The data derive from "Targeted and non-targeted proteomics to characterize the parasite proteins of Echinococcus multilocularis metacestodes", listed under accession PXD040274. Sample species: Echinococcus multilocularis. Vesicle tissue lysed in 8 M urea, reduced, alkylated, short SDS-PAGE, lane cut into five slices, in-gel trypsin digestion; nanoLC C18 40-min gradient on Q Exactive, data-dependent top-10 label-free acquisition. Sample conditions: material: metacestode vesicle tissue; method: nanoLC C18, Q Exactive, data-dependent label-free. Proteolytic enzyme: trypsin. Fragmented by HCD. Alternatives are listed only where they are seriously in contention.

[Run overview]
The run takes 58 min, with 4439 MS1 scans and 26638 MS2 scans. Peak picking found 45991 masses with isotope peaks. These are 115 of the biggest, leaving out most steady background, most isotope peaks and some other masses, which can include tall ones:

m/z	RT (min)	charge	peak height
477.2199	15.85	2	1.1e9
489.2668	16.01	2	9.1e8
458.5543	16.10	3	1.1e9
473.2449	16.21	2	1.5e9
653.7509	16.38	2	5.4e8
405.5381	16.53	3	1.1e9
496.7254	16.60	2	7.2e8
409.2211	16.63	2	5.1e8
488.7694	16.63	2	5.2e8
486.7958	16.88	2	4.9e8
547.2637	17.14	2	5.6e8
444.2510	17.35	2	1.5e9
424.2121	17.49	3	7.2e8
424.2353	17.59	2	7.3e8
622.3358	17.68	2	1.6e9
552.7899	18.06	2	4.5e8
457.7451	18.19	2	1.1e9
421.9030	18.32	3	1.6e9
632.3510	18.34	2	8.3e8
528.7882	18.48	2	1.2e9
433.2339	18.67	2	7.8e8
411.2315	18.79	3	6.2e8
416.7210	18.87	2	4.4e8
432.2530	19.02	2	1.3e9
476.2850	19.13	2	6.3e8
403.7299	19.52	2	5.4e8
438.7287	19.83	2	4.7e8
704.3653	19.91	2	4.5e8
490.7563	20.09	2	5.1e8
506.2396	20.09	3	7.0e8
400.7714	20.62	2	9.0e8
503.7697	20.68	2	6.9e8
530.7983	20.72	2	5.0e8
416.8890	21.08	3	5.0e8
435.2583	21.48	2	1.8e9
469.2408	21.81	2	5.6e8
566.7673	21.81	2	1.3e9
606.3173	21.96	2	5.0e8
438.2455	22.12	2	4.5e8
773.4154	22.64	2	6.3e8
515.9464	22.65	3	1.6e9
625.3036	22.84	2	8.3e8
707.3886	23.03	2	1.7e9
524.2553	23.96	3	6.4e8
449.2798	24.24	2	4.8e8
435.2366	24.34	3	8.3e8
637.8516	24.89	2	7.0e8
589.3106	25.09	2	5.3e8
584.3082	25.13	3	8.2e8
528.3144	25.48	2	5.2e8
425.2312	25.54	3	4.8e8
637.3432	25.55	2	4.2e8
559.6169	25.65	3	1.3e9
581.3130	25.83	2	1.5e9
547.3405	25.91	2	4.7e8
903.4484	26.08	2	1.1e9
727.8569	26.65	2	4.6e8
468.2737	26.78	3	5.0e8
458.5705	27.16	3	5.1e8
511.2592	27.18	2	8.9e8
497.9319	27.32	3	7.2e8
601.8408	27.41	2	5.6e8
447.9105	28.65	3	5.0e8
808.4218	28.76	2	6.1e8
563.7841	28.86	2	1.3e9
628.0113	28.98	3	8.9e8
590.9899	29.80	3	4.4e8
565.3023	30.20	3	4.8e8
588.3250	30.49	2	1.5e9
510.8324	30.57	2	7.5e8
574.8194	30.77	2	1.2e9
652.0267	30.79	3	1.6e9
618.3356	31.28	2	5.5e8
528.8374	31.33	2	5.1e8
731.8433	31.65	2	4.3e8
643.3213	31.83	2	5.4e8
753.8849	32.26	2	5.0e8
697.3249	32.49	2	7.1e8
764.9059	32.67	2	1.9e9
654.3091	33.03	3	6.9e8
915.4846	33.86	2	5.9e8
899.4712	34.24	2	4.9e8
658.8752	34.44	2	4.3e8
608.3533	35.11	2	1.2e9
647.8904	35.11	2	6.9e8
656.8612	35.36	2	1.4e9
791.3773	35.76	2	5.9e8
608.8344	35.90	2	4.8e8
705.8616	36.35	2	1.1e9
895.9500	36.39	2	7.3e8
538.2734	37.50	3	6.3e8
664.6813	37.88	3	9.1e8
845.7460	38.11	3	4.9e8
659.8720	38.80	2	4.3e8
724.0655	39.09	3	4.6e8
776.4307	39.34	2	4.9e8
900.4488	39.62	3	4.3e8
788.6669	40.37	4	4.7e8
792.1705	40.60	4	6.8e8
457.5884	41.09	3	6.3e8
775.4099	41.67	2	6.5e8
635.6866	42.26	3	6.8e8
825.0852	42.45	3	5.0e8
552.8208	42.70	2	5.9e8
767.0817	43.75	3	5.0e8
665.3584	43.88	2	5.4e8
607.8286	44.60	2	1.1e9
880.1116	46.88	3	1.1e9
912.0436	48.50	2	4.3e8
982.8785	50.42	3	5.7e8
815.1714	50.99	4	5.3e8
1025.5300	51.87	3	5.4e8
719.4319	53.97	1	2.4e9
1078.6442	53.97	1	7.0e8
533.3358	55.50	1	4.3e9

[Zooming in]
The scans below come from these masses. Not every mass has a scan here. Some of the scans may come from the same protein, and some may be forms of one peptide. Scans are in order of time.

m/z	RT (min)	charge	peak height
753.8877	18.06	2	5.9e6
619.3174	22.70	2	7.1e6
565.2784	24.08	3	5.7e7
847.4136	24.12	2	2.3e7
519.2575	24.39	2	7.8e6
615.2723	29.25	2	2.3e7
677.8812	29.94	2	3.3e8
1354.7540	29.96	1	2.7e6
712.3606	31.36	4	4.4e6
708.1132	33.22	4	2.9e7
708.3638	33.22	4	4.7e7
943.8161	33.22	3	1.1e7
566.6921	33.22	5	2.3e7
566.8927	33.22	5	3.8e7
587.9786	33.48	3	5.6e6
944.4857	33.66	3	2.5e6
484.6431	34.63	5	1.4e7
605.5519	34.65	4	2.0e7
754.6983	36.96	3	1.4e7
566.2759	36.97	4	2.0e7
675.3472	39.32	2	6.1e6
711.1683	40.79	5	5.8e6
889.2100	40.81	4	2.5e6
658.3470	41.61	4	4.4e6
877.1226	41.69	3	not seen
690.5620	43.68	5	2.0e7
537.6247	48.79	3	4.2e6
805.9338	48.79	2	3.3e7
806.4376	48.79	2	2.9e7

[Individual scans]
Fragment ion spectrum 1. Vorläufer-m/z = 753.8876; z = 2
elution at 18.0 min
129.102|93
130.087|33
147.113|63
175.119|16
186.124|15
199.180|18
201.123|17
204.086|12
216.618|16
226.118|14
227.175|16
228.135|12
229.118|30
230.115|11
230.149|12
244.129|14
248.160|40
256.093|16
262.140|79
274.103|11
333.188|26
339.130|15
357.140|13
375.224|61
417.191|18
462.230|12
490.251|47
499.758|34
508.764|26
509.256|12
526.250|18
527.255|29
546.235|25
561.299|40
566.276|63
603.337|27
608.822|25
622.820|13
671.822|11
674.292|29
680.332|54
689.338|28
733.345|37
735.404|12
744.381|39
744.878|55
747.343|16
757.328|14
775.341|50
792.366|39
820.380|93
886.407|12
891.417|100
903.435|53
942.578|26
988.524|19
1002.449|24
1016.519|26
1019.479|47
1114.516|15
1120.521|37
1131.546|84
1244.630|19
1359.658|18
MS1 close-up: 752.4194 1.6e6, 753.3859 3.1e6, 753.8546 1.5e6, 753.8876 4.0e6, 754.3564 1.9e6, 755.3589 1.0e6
What each peak is: 129.102 y1-H2O, 130.087 y1-NH3, 147.113 y1, 201.123 int. LD-CO, 229.118 int. LD, 230.115 int. QT, 230.149 int. TK, 244.129 y2-H2O, 262.140 y2, 375.224 y3, 417.191 b3, 490.251 y4, 499.758 b8-H2O²⁺, 508.764 b8²⁺, 546.235 b4, 566.276 b9²⁺, 603.337 y5, 622.820 b10²⁺, 671.822 b11-NH3²⁺, 674.292 b5, 680.332 b11²⁺, 744.381 prec-H2O²⁺, 744.878 prec-NH3²⁺, 747.343 a6, 757.328 b6-H2O, 775.341 b6, 886.407 b7-NH3, 903.435 b7, 988.524 a8, 1016.519 b8, 1114.516 b9-NH3, 1131.546 b9, 1244.630 b10, 1359.658 b11
Proposed peptides:
1. RMEEQTKLDLDK via the M+1 peak (confident, 99%)
From: Expressed protein (EmuJ_000301100, A0A068XXF5)

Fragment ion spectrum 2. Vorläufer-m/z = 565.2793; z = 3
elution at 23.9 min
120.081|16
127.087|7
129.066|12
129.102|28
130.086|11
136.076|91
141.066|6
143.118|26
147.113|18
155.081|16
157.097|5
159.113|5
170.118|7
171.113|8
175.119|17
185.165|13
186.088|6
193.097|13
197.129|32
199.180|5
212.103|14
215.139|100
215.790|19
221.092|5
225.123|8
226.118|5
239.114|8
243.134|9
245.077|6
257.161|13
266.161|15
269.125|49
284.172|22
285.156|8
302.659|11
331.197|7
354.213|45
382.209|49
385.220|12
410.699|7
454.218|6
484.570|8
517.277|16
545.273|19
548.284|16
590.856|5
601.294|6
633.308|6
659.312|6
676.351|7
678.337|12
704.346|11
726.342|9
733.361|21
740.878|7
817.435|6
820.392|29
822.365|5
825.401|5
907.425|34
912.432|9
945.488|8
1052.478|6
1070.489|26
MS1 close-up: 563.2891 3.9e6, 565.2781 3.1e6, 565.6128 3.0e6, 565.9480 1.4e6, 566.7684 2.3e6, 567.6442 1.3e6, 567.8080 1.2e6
What each peak is: 127.087 int. PG-CO, 129.102 y1-H2O, 130.086 y1-NH3, 136.076 imm(Y), 143.118 int. GI-CO, 147.113 y1, 155.081 int. PG, 171.113 int. GI, 186.088 int. GQ, 212.103 int. PGG, 215.139 a2, 225.123 b2-H2O, 239.114 int. TH, 243.134 b2, 266.161 y2-H2O, 269.125 int. PGGG, 284.172 y2, 285.156 int. GGGI, 382.209 int. PGGGI, 385.220 y3, 410.699 y7²⁺, 454.218 y8²⁺, 484.570 y14³⁺, 545.273 int. PGGGIY, 548.284 y4, 659.312 y5-NH3, 726.342 y14²⁺, 733.361 y6, 820.392 y7, 907.425 y8, 1052.478 y9-H2O, 1070.489 y9
Proposed peptides:
1. ELPGGGIYSSGQYTHK (confident, 99%)
From: Expressed protein (EmuJ_000301100, A0A068XXF5)

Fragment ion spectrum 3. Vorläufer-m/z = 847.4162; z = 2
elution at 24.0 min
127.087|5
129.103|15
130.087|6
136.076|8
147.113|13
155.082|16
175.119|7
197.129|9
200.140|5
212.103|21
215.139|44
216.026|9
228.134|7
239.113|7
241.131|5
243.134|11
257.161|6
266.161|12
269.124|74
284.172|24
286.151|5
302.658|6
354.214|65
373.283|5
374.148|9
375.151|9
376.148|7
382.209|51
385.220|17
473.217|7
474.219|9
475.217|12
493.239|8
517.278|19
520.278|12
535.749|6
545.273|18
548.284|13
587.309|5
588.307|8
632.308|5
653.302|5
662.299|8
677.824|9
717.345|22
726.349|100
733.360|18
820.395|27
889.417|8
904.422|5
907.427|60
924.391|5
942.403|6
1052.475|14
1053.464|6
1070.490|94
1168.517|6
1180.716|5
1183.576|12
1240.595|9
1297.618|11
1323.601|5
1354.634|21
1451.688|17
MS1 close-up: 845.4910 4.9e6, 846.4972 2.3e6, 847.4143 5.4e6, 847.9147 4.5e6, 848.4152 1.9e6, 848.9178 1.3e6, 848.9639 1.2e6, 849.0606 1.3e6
The same neutral mass as scan 2, at another charge and at about the same time. The peaks in common include that scan's y2, y3, y4, y6, y7, y8, y9 and y14²⁺.
What each peak is: 127.087 int. PG-CO, 129.103 y1-H2O, 130.087 y1-NH3, 136.076 imm(Y), 147.113 y1, 155.082 int. PG, 212.103 int. PGG, 215.139 a2, 228.134 int. GGI, 239.113 int. TH, 243.134 b2, 266.161 y2-H2O, 269.124 int. PGGG, 284.172 y2, 382.209 int. PGGGI, 385.220 y3, 493.239 b6-H2O, 535.749 y9²⁺, 545.273 int. PGGGIY, 548.284 y4, 677.824 y13²⁺, 717.345 y14-H2O²⁺, 726.349 y14²⁺, 733.360 y6, 820.395 y7, 889.417 y8-H2O, 907.427 y8, 1052.475 y9-H2O, 1053.464 y9-NH3, 1070.490 y9, 1183.576 y10, 1240.595 y11, 1297.618 y12, 1354.634 y13, 1451.688 y14
Proposed peptides:
1. ELPGGGIYSSGQYTHK (confident, 99%)
From: Expressed protein (EmuJ_000301100, A0A068XXF5)

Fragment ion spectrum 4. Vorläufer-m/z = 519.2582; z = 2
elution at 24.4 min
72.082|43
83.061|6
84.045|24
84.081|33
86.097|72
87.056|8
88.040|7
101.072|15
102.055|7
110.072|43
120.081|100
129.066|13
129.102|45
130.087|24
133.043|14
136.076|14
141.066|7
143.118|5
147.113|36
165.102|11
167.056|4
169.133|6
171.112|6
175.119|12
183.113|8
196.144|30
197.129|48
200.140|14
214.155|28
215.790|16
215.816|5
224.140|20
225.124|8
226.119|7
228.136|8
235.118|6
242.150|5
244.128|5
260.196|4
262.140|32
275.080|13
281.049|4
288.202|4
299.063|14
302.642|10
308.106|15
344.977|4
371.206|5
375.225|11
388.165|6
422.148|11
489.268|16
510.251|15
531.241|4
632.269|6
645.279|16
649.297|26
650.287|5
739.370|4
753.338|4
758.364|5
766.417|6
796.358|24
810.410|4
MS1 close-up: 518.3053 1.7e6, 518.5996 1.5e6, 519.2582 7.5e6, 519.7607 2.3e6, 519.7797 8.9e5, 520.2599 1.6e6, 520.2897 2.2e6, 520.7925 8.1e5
What each peak is: 84.045 imm(Q-NH3), 84.081 imm(K-NH3), 86.097 imm(L/I), 87.056 imm(N), 88.040 imm(D), 101.072 a1, 120.081 imm(F), 129.102 y1-H2O, 130.087 y1-NH3, 133.043 imm(C(cam)), 147.113 y1, 200.140 int. NI-CO, 214.155 a2, 224.140 b2-H2O, 225.124 b2-NH3, 228.136 int. NI, 242.150 b2, 244.128 y2-H2O, 262.140 y2, 275.080 int. C[+57.0215]N, 308.106 int. FC[+57.0215], 371.206 b3-H2O, 375.225 y3, 388.165 int. C[+57.0215]NI, 422.148 int. FC[+57.0215]N, 489.268 y4, 510.251 prec-H2O²⁺, 531.241 b4-H2O, 632.269 y5-NH3, 645.279 b5-H2O, 649.297 y5, 758.364 b6-H2O
Proposed peptides:
1. QLFC[+57.0215]NIDK (confident, 99%)
From: Expressed protein (EmuJ_000301100, A0A068XXF5)

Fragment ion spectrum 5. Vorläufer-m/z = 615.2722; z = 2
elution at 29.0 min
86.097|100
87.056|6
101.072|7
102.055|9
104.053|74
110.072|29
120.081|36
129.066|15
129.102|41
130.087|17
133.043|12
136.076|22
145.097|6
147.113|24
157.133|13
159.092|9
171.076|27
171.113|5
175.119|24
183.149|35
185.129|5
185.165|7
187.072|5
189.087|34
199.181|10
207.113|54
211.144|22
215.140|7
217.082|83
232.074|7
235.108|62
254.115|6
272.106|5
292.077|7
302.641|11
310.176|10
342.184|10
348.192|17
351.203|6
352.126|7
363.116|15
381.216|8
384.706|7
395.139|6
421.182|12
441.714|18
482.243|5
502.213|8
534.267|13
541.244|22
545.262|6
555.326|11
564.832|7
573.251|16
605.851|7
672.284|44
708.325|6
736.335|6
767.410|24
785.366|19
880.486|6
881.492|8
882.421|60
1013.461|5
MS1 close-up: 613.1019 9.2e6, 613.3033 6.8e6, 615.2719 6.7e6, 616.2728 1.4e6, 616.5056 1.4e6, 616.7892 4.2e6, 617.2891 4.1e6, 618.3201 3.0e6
What each peak is: 86.097 imm(L/I), 104.053 imm(M), 129.102 y1-H2O, 130.087 y1-NH3, 133.043 imm(C(cam)), 136.076 imm(Y), 147.113 y1, 183.149 int. PI-CO, 189.087 a2, 207.113 int. AY-CO, 211.144 int. PI, 217.082 b2, 232.074 int. C[+57.0215]A, 235.108 int. AY, 292.077 int. MC[+57.0215], 310.176 y2, 342.184 int. MPI, 363.116 int. MC[+57.0215]A, 381.216 y3, 395.139 int. C[+57.0215]AY, 441.714 y7²⁺, 502.213 int. PIMC[+57.0215], 541.244 y4, 573.251 int. PIMC[+57.0215]A, 672.284 y5, 785.366 y6, 882.421 y7, 1013.461 y8
Proposed peptides:
1. TDMPIMC[+57.0215]AYK (confident, 99%)
From: Expressed protein (EmuJ_000301100, A0A068XXF5)

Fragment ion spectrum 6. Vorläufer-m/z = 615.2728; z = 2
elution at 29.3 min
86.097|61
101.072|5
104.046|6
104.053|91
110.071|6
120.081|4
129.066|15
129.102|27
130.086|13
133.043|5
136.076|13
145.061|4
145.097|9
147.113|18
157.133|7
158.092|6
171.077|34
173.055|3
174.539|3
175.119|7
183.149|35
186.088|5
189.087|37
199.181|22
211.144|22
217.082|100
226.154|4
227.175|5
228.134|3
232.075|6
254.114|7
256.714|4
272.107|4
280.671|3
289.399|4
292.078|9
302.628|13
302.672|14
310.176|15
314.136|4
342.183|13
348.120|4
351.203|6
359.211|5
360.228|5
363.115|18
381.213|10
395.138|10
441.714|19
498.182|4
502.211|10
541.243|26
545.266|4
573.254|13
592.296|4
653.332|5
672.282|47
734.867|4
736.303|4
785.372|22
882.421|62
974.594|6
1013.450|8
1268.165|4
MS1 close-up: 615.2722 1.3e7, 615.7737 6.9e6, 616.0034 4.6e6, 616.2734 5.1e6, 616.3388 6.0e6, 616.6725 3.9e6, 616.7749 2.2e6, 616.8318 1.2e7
Same precursor as scan 5 and at about the same time. The peaks in common include scan 5's y1, y2, y3, y4, y5, y6, y7 and y7²⁺.
What each peak is: 86.097 imm(L/I), 104.053 imm(M), 129.102 y1-H2O, 130.086 y1-NH3, 133.043 imm(C(cam)), 136.076 imm(Y), 147.113 y1, 183.149 int. PI-CO, 189.087 a2, 211.144 int. PI, 217.082 b2, 232.075 int. C[+57.0215]A, 292.078 int. MC[+57.0215], 310.176 y2, 342.183 int. MPI, 348.120 b3, 363.115 int. MC[+57.0215]A, 381.213 y3, 395.138 int. C[+57.0215]AY, 441.714 y7²⁺, 502.211 int. PIMC[+57.0215], 541.243 y4, 573.254 int. PIMC[+57.0215]A, 672.282 y5, 785.372 y6, 882.421 y7
Proposed peptides:
1. TDMPIMC[+57.0215]AYK (confident, 99%)
From: Expressed protein (EmuJ_000301100, A0A068XXF5)

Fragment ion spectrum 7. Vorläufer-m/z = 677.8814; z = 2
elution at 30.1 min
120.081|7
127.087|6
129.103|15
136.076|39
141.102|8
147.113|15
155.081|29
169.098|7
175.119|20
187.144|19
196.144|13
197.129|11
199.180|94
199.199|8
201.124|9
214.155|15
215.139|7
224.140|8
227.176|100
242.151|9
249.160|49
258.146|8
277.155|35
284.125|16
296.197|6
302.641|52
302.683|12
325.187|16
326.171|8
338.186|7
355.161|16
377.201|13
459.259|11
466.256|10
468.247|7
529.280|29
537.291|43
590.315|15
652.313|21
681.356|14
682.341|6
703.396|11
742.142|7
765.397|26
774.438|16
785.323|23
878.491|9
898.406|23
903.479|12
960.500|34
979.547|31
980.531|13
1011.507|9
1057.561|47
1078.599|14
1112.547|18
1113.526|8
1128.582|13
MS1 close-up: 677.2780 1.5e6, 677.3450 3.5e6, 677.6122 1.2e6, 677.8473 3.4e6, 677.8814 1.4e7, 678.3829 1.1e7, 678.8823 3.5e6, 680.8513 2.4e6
What each peak is: 129.103 y1-H2O, 147.113 y1, 199.180 a2, 227.176 b2, 258.146 y2-H2O, 284.125 int. PGE, 355.161 int. APGE, 377.201 y3, 468.247 int. PGEAL, 529.280 y10²⁺, 590.315 y5, 703.396 y6, 774.438 y7, 903.479 y8, 960.500 y9, 1057.561 y10, 1128.582 y11
Proposed peptides:
1. LLAPGEALNVTEK (confident, 99%)
From: Expressed protein (EmuJ_000301100, A0A068XXF5)
Likely co-fragmented peptide: YLVTIIDAPGHR (2+, m/z 677.88): 175.119 y1, 277.155 b2, 466.256 y4, 537.291 y5, 652.313 y6, 765.397 y7, 878.491 y8, 1078.599 y10

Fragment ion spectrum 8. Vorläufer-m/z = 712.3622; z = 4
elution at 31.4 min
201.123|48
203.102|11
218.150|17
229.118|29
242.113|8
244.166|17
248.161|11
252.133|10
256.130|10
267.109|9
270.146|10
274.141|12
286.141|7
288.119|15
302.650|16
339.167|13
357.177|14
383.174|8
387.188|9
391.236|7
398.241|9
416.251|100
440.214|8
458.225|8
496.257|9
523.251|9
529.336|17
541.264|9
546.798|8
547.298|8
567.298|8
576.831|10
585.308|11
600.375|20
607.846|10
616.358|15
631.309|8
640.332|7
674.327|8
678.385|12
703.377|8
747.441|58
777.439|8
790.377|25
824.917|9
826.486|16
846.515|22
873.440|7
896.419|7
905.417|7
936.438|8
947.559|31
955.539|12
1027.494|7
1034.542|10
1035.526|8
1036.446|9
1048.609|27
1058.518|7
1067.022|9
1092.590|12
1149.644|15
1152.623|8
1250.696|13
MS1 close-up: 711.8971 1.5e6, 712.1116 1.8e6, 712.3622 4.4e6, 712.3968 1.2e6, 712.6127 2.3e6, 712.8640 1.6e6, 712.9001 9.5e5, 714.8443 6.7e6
What each peak is: 201.123 a2, 218.150 y2, 229.118 b2, 546.798 y10²⁺, 547.298 y10²⁺ isotope, 616.358 y6, 824.917 y15²⁺, 826.486 y8, 955.539 y9, 1058.518 b18-NH3²⁺, 1067.022 b18²⁺, 1092.590 y10
Proposed peptides:
1. VETM[+15.9949]HVQDKIDIDNVHELPPGMLAK via the M+1 peak (fairly confident, 90%)
From: Expressed protein (EmuJ_000301100, A0A068XXF5)

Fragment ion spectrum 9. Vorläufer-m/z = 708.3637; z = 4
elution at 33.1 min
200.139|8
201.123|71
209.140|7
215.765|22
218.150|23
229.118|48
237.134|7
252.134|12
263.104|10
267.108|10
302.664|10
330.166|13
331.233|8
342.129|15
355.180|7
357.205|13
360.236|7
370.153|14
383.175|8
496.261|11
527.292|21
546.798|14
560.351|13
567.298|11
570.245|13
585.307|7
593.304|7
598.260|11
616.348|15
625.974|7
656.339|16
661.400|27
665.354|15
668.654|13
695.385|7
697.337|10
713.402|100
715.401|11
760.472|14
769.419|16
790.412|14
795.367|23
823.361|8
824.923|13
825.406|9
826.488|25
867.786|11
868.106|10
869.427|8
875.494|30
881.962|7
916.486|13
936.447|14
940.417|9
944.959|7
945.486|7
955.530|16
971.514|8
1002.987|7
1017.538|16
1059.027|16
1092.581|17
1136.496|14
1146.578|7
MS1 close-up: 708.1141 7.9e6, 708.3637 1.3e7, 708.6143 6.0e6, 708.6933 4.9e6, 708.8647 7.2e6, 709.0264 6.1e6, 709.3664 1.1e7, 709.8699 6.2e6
What each peak is: 200.139 y2-H2O, 201.123 a2, 209.140 int. HV-CO, 218.150 y2, 229.118 b2, 237.134 int. HV, 252.134 int. PPG, 267.108 int. HE, 330.166 b3, 331.233 y3, 357.205 y7²⁺, 370.153 int. TMH, 383.175 int. PPGM, 496.261 int. PPGML, 546.798 y10²⁺, 567.298 int. PPGMLA, 598.260 b5, 616.348 y6, 668.654 b17³⁺, 697.337 b6, 713.402 y7, 790.412 y21³⁺, 824.923 y15²⁺, 826.488 y8, 867.786 y23³⁺, 869.427 b15²⁺, 940.417 b8, 955.530 y9, 1059.027 b18²⁺, 1092.581 y10
Proposed peptides:
1. VETMHVQDKIDIDNVHELPPGMLAK via the M+1 peak (confident, 99%)
From: Expressed protein (EmuJ_000301100, A0A068XXF5)

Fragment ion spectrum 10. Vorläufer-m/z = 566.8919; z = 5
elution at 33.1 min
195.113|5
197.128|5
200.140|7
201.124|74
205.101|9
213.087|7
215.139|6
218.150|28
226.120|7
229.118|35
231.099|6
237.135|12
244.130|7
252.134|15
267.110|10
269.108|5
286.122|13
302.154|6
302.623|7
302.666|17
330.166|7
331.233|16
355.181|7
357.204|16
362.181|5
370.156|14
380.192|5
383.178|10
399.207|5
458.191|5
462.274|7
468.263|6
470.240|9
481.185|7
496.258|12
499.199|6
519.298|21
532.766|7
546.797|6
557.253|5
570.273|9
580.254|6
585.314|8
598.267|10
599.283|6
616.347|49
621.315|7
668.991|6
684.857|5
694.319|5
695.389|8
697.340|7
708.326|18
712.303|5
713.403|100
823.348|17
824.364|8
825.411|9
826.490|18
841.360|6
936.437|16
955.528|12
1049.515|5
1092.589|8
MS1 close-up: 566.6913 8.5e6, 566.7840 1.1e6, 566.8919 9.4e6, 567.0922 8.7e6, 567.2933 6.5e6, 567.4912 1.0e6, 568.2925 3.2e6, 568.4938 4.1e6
What each peak is: 195.113 int. PP, 200.140 y2-H2O, 201.124 a2, 213.087 int. ET-H2O, 218.150 y2, 229.118 b2, 231.099 int. ET, 237.135 int. HV, 244.130 int. DK, 252.134 int. PPG, 267.110 int. HE, 269.108 int. MH, 286.122 int. PGM, 302.154 int. GML, 330.166 b3, 331.233 y3, 357.204 y7²⁺, 362.181 int. HEL-H2O, 370.156 int. TMH, 380.192 int. HEL, 383.178 int. PPGM, 399.207 int. PGML, 458.191 int. DIDN, 462.274 y4, 470.240 int. PGMLA, 496.258 int. PPGML, 499.199 int. ETMH, 519.298 y5, 546.797 y10²⁺, 570.273 a5, 580.254 b5-H2O, 598.267 b5, 616.347 y6, 697.340 b6, 713.403 y7, 826.490 y8, 955.528 y9, 1092.589 y10
Proposed peptides:
1. VETMHVQDKIDIDNVHELPPGMLAK via the M+1 peak (fairly confident, 90%)
2. VETMHVQDKIDIDN[+0.9840]VHELPPGMLAK (doubtful, 10%)
Deamidation and a 13C precursor both add about 1 Da.
From: Expressed protein (EmuJ_000301100, A0A068XXF5)

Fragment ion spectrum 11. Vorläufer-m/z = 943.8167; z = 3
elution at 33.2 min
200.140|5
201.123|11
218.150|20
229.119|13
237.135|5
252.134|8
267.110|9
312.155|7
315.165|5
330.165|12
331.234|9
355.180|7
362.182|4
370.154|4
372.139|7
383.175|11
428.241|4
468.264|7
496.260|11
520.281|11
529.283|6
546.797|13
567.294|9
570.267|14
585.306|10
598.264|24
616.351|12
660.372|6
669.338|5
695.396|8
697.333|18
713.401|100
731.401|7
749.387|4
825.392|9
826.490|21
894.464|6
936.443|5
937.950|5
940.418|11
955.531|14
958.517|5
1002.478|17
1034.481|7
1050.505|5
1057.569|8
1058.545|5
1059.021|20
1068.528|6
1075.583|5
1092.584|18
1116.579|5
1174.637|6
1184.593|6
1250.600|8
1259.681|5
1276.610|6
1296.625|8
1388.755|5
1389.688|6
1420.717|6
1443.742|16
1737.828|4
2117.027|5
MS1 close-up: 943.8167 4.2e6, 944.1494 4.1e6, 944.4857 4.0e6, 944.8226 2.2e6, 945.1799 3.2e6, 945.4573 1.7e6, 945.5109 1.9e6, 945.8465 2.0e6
What each peak is: 200.140 y2-H2O, 201.123 a2, 218.150 y2, 229.119 b2, 237.135 int. HV, 252.134 int. PPG, 267.110 int. HE, 312.155 b3-H2O, 330.165 b3, 331.234 y3, 370.154 int. TMH, 383.175 int. PPGM, 496.260 int. PPGML, 546.797 y10²⁺, 567.294 int. PPGMLA, 570.267 a5, 598.264 b5, 616.351 y6, 669.338 a6, 697.333 b6, 713.401 y7, 825.392 b7, 826.490 y8, 937.950 b16²⁺, 940.418 b8, 955.531 y9, 1002.478 b17²⁺, 1050.505 b9-H2O, 1058.545 y19-NH3²⁺, 1059.021 b18²⁺, 1068.528 b9, 1092.584 y10, 1116.579 y20²⁺, 1174.637 y11-NH3, 1184.593 b21²⁺, 1296.625 b11, 1420.717 y13, 1737.828 b15, 2117.027 b18
Proposed peptides:
1. VETMHVQDKIDIDNVHELPPGMLAK (confident, 99%)
From: Expressed protein (EmuJ_000301100, A0A068XXF5)

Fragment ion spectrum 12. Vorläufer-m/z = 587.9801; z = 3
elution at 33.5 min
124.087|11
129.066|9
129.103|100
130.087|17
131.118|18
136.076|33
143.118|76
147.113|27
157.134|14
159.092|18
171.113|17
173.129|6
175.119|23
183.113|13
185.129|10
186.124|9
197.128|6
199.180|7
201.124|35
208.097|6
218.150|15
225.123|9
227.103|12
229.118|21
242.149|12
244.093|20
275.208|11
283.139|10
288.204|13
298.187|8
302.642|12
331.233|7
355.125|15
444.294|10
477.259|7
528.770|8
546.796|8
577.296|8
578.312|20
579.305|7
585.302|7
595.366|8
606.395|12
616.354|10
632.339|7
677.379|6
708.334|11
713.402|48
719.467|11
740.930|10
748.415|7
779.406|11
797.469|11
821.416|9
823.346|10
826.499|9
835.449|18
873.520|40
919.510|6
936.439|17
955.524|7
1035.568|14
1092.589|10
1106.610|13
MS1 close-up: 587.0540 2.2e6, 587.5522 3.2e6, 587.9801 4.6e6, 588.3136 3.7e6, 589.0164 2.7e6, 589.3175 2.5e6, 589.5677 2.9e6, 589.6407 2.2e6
Against scan 11, this peptide measures about 1067.51 Da lighter. Shared peaks include that scan's y2, y3, y6, y7, y8, y9, y10 and y10²⁺. Moved by the same mass: that scan's b11 to 229.118 (b2 here).
What each peak is: 129.103 y1-H2O, 130.087 y1-NH3, 147.113 y1, 201.124 a2, 218.150 y2, 229.118 b2, 331.233 y3, 546.796 y10²⁺, 616.354 y6, 713.402 y7, 826.499 y8, 936.439 b8, 955.524 y9, 1092.589 y10
Proposed peptides:
1. IDIDNVHELPPGMLAK (confident, 99%)
From: Expressed protein (EmuJ_000301100, A0A068XXF5)

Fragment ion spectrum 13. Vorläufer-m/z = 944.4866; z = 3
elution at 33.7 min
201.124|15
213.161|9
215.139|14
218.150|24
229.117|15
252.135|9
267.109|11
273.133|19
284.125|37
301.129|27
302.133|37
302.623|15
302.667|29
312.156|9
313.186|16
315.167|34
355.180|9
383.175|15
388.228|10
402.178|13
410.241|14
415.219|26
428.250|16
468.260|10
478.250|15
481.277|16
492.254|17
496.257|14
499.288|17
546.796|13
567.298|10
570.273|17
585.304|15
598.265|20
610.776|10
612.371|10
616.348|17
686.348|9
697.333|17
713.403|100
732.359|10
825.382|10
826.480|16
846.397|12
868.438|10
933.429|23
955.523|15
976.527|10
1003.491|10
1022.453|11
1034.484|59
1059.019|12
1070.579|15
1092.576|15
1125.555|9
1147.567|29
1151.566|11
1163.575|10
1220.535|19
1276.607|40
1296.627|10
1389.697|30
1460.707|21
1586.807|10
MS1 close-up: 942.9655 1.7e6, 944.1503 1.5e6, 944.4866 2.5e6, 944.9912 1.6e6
What each peak is: 201.124 a2, 218.150 y2, 229.117 b2, 252.135 int. PPG, 312.156 b3-H2O, 383.175 int. PPGM, 496.257 int. PPGML, 546.796 y10²⁺, 567.298 int. PPGMLA, 570.273 a5, 598.265 b5, 616.348 y6, 697.333 b6, 713.403 y7, 825.382 b7, 826.480 y8, 955.523 y9, 1059.019 b18²⁺, 1092.576 y10, 1147.567 b20-NH3²⁺, 1163.575 b10-H2O, 1296.627 b11
Proposed peptides:
1. VETMHVQDKIDIDNVHELPPGMLAK via the M+2 peak (fairly confident, 90%)
From: Expressed protein (EmuJ_000301100, A0A068XXF5)

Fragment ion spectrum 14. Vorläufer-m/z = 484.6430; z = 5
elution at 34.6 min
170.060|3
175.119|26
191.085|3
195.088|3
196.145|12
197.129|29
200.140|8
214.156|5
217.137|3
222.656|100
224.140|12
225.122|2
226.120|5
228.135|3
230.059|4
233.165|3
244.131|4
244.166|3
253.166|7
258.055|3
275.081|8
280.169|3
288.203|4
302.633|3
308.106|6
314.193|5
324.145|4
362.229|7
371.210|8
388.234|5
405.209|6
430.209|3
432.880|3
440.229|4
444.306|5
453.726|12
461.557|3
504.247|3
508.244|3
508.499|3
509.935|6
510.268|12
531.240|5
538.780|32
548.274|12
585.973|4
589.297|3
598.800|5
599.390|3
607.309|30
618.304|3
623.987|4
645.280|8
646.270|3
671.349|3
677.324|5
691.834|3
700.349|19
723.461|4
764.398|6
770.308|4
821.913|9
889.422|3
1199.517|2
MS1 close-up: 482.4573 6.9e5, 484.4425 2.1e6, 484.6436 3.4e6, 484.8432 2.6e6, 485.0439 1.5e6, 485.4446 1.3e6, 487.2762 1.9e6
What each peak is: 175.119 y1, 195.088 int. HG, 200.140 int. NI-CO, 214.156 a2, 222.656 y3²⁺, 224.140 b2-H2O, 225.122 b2-NH3, 228.135 int. NI, 244.131 int. DK, 275.081 int. C[+57.0215]N, 280.169 y4²⁺, 308.106 int. FC[+57.0215], 314.193 y2-NH3, 324.145 int. WH, 371.210 b3-H2O, 405.209 y10³⁺, 430.209 int. DKW, 444.306 y3, 453.726 y7²⁺, 509.935 y12³⁺, 510.268 y8²⁺, 531.240 b4-H2O, 538.780 y9²⁺, 548.274 y13³⁺, 585.973 y14³⁺, 598.800 y10-NH3²⁺, 607.309 y10²⁺, 623.987 y15³⁺, 645.280 b5-H2O, 646.270 b5-NH3, 671.349 y5-NH3, 677.324 y16³⁺, 691.834 y11-NH3²⁺, 700.349 y11²⁺, 764.398 y12²⁺, 821.913 y13²⁺, 889.422 y7-NH3
Proposed peptides:
1. QLFC[+57.0215]NIDKWHGLSMEDIRR via the M+1 peak (confident, 99%)
From: Expressed protein (EmuJ_000301100, A0A068XXF5)

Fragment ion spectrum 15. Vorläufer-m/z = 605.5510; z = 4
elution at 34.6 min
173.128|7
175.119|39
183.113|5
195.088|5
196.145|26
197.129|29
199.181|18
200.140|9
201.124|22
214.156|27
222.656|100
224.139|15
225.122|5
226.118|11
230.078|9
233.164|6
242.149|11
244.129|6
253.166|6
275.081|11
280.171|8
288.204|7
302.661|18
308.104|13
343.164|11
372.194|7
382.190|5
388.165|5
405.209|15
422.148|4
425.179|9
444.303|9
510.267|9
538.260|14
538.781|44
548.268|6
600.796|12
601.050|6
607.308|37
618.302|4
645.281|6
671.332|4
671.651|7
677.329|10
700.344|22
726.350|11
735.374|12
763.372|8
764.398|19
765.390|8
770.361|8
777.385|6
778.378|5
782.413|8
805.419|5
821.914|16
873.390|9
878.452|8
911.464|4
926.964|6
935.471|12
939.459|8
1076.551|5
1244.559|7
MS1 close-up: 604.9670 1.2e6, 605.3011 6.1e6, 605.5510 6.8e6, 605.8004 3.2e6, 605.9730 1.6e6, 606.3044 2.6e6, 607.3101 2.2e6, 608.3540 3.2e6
What each peak is: 173.128 int. LS-CO, 175.119 y1, 183.113 int. LS-H2O, 195.088 int. HG, 201.124 int. LS, 214.156 a2, 222.656 y3²⁺, 224.139 b2-H2O, 225.122 b2-NH3, 242.149 b2, 244.129 int. DK, 275.081 int. C[+57.0215]N, 280.171 y4²⁺, 308.104 int. FC[+57.0215], 343.164 int. NID, 372.194 b3-NH3, 388.165 int. C[+57.0215]NI, 405.209 y10³⁺, 422.148 int. FC[+57.0215]N, 444.303 y3, 510.267 y8²⁺, 538.781 y9²⁺, 548.268 y13³⁺, 600.796 prec-H2O⁴⁺, 601.050 prec-NH3⁴⁺, 607.308 y10²⁺, 645.281 b5-H2O, 677.329 y16³⁺, 700.344 b11²⁺, 726.350 y17³⁺, 764.398 y12²⁺, 821.914 y13²⁺, 873.390 b7-H2O, 878.452 y14²⁺, 926.964 y15-NH3²⁺, 935.471 y15²⁺, 1076.551 y9
Proposed peptides:
1. QLFC[+57.0215]NIDKWHGLSMEDIRR via the M+1 peak (confident, 99%)
From: Expressed protein (EmuJ_000301100, A0A068XXF5)

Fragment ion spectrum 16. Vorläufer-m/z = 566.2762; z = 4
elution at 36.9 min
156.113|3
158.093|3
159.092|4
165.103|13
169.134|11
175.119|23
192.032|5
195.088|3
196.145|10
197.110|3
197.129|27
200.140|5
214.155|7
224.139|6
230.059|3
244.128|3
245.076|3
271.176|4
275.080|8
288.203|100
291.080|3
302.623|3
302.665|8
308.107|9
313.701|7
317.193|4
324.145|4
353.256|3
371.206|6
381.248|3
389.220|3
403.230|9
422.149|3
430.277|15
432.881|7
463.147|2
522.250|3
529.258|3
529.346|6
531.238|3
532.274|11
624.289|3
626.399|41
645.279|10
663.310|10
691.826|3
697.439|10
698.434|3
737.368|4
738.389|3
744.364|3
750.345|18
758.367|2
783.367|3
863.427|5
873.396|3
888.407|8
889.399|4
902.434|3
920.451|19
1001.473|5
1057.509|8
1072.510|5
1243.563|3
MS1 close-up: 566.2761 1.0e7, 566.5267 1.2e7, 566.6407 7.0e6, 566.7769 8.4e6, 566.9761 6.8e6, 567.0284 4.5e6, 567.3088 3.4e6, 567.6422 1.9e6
What each peak is: 158.093 y1-NH3, 159.092 imm(W), 175.119 y1, 195.088 int. HG, 214.155 a2, 224.139 b2-H2O, 244.128 int. DK, 245.076 int. ED, 271.176 y2-NH3, 275.080 int. C[+57.0215]N, 288.203 y2, 308.107 int. FC[+57.0215], 324.145 int. WH, 371.206 b3-H2O, 389.220 b3, 403.230 y3, 422.149 int. FC[+57.0215]N, 463.147 int. SMED, 529.258 y9²⁺, 531.238 b4-H2O, 532.274 y4, 645.279 b5-H2O, 663.310 y5, 750.345 y6, 758.367 b6-H2O, 863.427 y7, 873.396 b7-H2O, 902.434 y8-H2O, 920.451 y8, 1057.509 y9
Proposed peptides:
1. QLFC[+57.0215]NIDKWHGLSMEDIR (confident, 99%)
From: Expressed protein (EmuJ_000301100, A0A068XXF5)

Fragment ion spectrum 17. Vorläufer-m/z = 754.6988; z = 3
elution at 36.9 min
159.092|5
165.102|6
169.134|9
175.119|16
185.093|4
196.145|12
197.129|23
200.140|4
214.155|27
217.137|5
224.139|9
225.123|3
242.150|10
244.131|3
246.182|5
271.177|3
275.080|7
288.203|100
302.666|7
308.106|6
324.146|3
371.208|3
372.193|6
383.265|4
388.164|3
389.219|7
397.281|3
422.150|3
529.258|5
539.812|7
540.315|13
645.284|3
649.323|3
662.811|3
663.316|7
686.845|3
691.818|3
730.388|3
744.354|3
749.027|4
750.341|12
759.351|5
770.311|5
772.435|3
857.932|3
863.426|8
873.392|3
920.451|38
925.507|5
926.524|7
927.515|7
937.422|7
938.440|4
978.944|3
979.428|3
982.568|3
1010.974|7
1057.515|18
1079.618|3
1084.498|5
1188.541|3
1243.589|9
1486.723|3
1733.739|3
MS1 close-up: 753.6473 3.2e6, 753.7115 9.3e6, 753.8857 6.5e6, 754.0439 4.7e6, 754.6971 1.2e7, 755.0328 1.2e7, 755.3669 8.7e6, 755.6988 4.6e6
Same neutral mass as scan 16, at another charge and at about the same time. The peaks in common include that scan's y1, y2, y5, y6, y7, y8, y9 and y9²⁺.
What each peak is: 159.092 imm(W), 175.119 y1, 214.155 a2, 224.139 b2-H2O, 225.123 b2-NH3, 242.150 b2, 244.131 int. DK, 271.177 y2-NH3, 275.080 int. C[+57.0215]N, 288.203 y2, 308.106 int. FC[+57.0215], 324.146 int. WH, 371.208 b3-H2O, 372.193 b3-NH3, 388.164 int. C[+57.0215]NI, 389.219 b3, 422.150 int. FC[+57.0215]N, 529.258 y9²⁺, 645.284 b5-H2O, 662.811 b10-H2O²⁺, 663.316 y5, 691.818 b11-NH3²⁺, 749.027 prec-NH3³⁺, 750.341 y6, 759.351 b6-NH3, 863.426 y7, 873.392 b7-H2O, 920.451 y8, 978.944 b16-H2O²⁺, 979.428 b16-NH3²⁺, 1010.974 y16²⁺, 1057.515 y9, 1188.541 b9-NH3, 1243.589 y10, 1486.723 y12
Proposed peptides:
1. QLFC[+57.0215]NIDKWHGLSMEDIR (confident, 99%)
From: Expressed protein (EmuJ_000301100, A0A068XXF5)

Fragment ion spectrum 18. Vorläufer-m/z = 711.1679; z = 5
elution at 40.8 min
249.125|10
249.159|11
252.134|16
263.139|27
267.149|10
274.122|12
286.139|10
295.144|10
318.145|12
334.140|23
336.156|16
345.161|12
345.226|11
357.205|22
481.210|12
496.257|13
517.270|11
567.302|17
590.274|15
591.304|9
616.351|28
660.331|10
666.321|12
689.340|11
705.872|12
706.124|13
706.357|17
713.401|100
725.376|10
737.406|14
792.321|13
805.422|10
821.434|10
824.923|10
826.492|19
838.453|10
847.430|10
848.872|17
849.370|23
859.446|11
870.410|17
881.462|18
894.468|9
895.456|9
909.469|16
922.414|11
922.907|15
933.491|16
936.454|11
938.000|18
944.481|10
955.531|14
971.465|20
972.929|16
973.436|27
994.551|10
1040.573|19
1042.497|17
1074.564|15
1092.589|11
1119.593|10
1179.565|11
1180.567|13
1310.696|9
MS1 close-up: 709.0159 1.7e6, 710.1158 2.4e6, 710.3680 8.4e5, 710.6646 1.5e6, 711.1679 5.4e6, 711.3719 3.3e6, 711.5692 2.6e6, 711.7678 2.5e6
What each peak is: 252.134 int. PPG, 334.140 b3, 357.205 y7²⁺, 481.210 b4, 496.257 int. PPGML, 517.270 b9-H2O²⁺, 616.351 y6, 660.331 b11²⁺, 713.401 y7, 824.923 y15²⁺, 826.492 y8, 881.462 y16²⁺, 895.456 b15²⁺, 955.531 y9, 1074.564 y10-H2O, 1092.589 y10, 1180.567 b20²⁺
Proposed peptides:
1. DAFFLKVETMHVQDKIDIDNVHELPPGMLAK via the M+1 peak (fairly confident, 90%)
From: Expressed protein (EmuJ_000301100, A0A068XXF5)

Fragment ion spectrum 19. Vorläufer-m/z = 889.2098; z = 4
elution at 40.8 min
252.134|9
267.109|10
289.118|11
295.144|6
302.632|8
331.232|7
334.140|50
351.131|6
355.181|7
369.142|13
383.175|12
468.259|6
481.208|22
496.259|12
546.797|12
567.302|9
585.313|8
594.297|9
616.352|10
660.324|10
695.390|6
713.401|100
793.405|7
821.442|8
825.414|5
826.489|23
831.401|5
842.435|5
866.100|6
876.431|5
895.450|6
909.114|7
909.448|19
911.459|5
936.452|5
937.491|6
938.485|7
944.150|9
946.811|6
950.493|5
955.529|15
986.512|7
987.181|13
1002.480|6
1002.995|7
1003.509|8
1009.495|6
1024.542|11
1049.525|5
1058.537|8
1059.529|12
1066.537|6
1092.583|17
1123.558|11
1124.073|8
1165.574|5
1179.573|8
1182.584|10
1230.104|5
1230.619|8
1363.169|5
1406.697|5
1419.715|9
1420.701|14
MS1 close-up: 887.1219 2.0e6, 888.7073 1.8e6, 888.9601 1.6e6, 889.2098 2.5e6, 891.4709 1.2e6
What each peak is: 252.134 int. PPG, 267.109 int. HE, 295.144 int. FF, 331.232 y3, 334.140 b3, 383.175 int. PPGM, 481.208 b4, 496.259 int. PPGML, 546.797 y10²⁺, 594.297 b5, 616.352 y6, 660.324 b11²⁺, 713.401 y7, 826.489 y8, 831.401 b14²⁺, 866.100 b22³⁺, 895.450 b15²⁺, 909.114 b23³⁺, 909.448 b23³⁺ isotope, 946.811 b24³⁺, 950.493 b8, 955.529 y9, 986.512 y26³⁺, 1009.495 b17²⁺, 1058.537 y19-NH3²⁺, 1092.583 y10, 1123.558 b19²⁺, 1165.574 b10-NH3, 1182.584 b10, 1230.104 b21²⁺, 1363.169 b23²⁺, 1406.697 y25-NH3²⁺, 1419.715 b24²⁺
Proposed peptides:
1. DAFFLKVETMHVQDKIDIDNVHELPPGMLAK via the M+3 peak (fairly confident, 95%)
From: Expressed protein (EmuJ_000301100, A0A068XXF5)

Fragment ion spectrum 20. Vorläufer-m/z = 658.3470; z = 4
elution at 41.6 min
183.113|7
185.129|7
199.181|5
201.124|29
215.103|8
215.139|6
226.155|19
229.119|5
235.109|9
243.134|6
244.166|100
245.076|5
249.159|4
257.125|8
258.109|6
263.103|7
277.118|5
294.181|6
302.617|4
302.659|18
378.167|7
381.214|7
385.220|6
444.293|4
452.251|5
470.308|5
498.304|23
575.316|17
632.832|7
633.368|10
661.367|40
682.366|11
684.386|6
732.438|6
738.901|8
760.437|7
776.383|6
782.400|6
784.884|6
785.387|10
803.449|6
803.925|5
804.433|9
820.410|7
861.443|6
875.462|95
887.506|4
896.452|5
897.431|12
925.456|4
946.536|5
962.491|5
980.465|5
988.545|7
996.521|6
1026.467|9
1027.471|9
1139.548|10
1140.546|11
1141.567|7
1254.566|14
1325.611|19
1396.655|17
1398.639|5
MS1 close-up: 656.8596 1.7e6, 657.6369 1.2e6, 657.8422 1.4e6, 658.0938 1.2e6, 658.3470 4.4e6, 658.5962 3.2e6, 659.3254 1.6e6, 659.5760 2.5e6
What each peak is: 185.129 int. IA, 201.124 int. EV-CO, 215.103 int. VD, 215.139 int. LE-CO, 226.155 y2-H2O, 229.119 int. EV, 243.134 int. LE, 244.166 y2, 258.109 int. AAD, 378.167 int. YVD, 385.220 b3, 470.308 a4, 498.304 b4, 633.368 a5, 661.367 b5, 732.438 a6, 760.437 b6, 776.383 y14-NH3²⁺, 784.884 y14²⁺, 785.387 y14²⁺ isotope, 820.410 y15²⁺, 875.462 b7, 925.456 y17-H2O²⁺, 988.545 b8
Proposed peptides:
1. REVIYVDIAADLEGGVRPEWDPK via the M+3 peak (fairly confident, 90%)
From: Expressed protein (EmuJ_000301100, A0A068XXF5)

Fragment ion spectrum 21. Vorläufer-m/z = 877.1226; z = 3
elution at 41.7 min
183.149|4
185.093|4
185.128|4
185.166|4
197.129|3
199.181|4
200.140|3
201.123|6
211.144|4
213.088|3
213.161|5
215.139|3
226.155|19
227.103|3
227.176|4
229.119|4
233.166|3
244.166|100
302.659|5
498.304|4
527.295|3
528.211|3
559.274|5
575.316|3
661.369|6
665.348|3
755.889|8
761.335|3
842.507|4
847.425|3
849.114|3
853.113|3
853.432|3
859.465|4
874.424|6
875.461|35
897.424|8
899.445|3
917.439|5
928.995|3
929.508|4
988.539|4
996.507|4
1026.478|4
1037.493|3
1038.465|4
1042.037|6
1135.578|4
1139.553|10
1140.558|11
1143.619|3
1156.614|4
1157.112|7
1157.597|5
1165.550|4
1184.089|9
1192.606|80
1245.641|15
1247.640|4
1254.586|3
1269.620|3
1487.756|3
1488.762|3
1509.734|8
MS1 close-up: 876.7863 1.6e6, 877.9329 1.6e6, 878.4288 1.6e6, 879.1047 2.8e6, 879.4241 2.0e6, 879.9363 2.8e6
What each peak is: 185.093 int. DP-CO, 185.128 int. IA, 185.166 int. VI-CO, 201.123 int. EV-CO, 213.088 int. DP, 213.161 int. VI, 226.155 y2-H2O, 227.103 int. PE, 229.119 int. EV, 244.166 y2, 498.304 b4, 528.211 int. PEWD, 661.369 b5, 875.461 b7, 928.995 b17²⁺, 988.539 b8, 1042.037 b19²⁺, 1140.558 y10, 1184.089 b21-NH3²⁺, 1192.606 b21²⁺, 1245.641 b11, 1269.620 y11, 1487.756 b13, 1488.762 b13 isotope
Proposed peptides:
1. REVIYVDIAADLEGGVRPEWDPK via the M+2 peak (fairly confident, 90%)
From: Expressed protein (EmuJ_000301100, A0A068XXF5)

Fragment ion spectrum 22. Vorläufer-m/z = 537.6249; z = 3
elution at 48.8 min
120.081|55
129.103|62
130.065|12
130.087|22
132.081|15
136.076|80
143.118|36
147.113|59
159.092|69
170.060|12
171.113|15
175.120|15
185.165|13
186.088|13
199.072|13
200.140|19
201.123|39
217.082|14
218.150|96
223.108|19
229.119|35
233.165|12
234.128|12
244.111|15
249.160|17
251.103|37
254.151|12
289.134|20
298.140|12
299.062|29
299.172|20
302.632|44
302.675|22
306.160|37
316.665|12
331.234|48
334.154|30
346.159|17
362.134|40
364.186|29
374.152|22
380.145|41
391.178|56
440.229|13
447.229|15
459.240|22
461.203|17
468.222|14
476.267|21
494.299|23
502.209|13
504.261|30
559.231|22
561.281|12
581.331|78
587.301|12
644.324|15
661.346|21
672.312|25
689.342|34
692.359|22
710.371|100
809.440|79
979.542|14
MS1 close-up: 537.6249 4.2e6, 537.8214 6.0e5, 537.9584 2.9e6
What each peak is: 120.081 imm(F), 129.103 y1-H2O, 130.087 y1-NH3, 136.076 imm(Y), 143.118 int. GI-CO, 147.113 y1, 159.092 imm(W), 171.113 int. GI, 186.088 int. QG, 199.072 int. ES-H2O, 200.140 y2-H2O, 201.123 y2-NH3, 217.082 int. ES, 218.150 y2, 223.108 int. SY-CO, 229.119 int. VE, 251.103 int. SY, 299.172 int. GIQ, 306.160 a2, 331.234 y3, 334.154 b2, 362.134 int. ESY-H2O, 364.186 int. SYI, 380.145 int. ESY, 391.178 b3, 476.267 a4, 494.299 y4, 504.261 b4, 581.331 y5, 661.346 a6, 672.312 b6-NH3, 689.342 b6, 692.359 y6-H2O, 710.371 y6, 809.440 y7, 979.542 y9
Proposed peptides:
1. WFGIQGLVESYIAK (confident, 99%)
From: Expressed protein (EmuJ_000301100, A0A068XXF5)

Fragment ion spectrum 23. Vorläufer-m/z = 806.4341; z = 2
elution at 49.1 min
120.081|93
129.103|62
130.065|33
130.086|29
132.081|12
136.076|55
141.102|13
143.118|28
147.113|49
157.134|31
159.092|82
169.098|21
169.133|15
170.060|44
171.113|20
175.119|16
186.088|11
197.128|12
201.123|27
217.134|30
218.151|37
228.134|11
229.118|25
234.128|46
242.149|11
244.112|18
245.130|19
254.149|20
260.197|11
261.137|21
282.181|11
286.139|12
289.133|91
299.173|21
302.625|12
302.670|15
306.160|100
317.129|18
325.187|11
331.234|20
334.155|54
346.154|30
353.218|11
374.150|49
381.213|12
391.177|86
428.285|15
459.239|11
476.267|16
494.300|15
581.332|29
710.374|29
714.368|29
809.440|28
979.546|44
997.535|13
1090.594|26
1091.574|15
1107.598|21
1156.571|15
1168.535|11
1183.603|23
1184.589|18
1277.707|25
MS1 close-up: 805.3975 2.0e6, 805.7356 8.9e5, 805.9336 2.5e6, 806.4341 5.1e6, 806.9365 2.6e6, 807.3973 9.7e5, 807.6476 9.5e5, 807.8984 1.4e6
What each peak is: 120.081 imm(F), 129.103 y1-H2O, 130.086 y1-NH3, 136.076 imm(Y), 143.118 int. GI-CO, 147.113 y1, 159.092 imm(W), 171.113 int. GI, 186.088 int. QG, 201.123 y2-NH3, 218.151 y2, 229.118 int. VE, 242.149 int. IQ, 299.173 int. GIQ, 306.160 a2, 331.234 y3, 334.155 b2, 391.177 b3, 494.300 y4, 581.332 y5, 710.374 y6, 809.440 y7, 979.546 y9, 1107.598 y10, 1277.707 y12
Proposed peptides:
1. WFGIQGLVESYIAK via the M+1 peak (confident, 99%)
From: Expressed protein (EmuJ_000301100, A0A068XXF5)

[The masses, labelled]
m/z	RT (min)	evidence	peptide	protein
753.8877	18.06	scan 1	RMEEQTKLDLDK via the M+1 peak	Expressed protein (A0A068XXF5)
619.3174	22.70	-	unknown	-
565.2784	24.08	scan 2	ELPGGGIYSSGQYTHK	Expressed protein (A0A068XXF5)
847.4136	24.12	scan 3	ELPGGGIYSSGQYTHK	Expressed protein (A0A068XXF5)
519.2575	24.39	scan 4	QLFC[+57.0215]NIDK	Expressed protein (A0A068XXF5)
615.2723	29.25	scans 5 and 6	TDMPIMC[+57.0215]AYK	Expressed protein (A0A068XXF5)
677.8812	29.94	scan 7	LLAPGEALNVTEK	Expressed protein (A0A068XXF5)
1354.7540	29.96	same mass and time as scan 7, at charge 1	LLAPGEALNVTEK	Expressed protein (A0A068XXF5)
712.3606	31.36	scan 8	VETM[+15.9949]HVQDKIDIDNVHELPPGMLAK via the M+1 peak	Expressed protein (A0A068XXF5)
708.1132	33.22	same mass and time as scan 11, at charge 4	VETMHVQDKIDIDNVHELPPGMLAK	Expressed protein (A0A068XXF5)
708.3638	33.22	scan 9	VETMHVQDKIDIDNVHELPPGMLAK via the M+1 peak	Expressed protein (A0A068XXF5)
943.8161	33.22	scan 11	VETMHVQDKIDIDNVHELPPGMLAK	Expressed protein (A0A068XXF5)
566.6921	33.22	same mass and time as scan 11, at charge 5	VETMHVQDKIDIDNVHELPPGMLAK	Expressed protein (A0A068XXF5)
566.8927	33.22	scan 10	VETMHVQDKIDIDNVHELPPGMLAK via the M+1 peak	Expressed protein (A0A068XXF5)
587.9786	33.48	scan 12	IDIDNVHELPPGMLAK	Expressed protein (A0A068XXF5)
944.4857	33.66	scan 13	VETMHVQDKIDIDNVHELPPGMLAK via the M+2 peak	Expressed protein (A0A068XXF5)
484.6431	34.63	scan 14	QLFC[+57.0215]NIDKWHGLSMEDIRR via the M+1 peak	Expressed protein (A0A068XXF5)
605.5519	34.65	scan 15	QLFC[+57.0215]NIDKWHGLSMEDIRR via the M+1 peak	Expressed protein (A0A068XXF5)
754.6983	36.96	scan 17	QLFC[+57.0215]NIDKWHGLSMEDIR	Expressed protein (A0A068XXF5)
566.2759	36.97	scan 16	QLFC[+57.0215]NIDKWHGLSMEDIR	Expressed protein (A0A068XXF5)
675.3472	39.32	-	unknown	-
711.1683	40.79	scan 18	DAFFLKVETMHVQDKIDIDNVHELPPGMLAK via the M+1 peak	Expressed protein (A0A068XXF5)
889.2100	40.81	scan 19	DAFFLKVETMHVQDKIDIDNVHELPPGMLAK via the M+3 peak	Expressed protein (A0A068XXF5)
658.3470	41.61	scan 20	REVIYVDIAADLEGGVRPEWDPK via the M+3 peak	Expressed protein (A0A068XXF5)
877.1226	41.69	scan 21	REVIYVDIAADLEGGVRPEWDPK via the M+2 peak	Expressed protein (A0A068XXF5)
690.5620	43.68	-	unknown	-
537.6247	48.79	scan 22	WFGIQGLVESYIAK	Expressed protein (A0A068XXF5)
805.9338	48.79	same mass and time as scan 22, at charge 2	WFGIQGLVESYIAK	Expressed protein (A0A068XXF5)
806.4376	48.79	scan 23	WFGIQGLVESYIAK via the M+1 peak	Expressed protein (A0A068XXF5)

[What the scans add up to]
- Scans 1, 2, 3, 4, 5, 6, 7, 8, 9, 10, 11, 12, 13, 14, 15, 16, 17, 18, 19, 20, 21, 22 and 23: 12 peptides of Expressed protein (EmuJ_000301100, A0A068XXF5). These scans cover residues 47-62, 76-88, 107-160, 181-190, 198-211 and 223-252 of its 266 residues.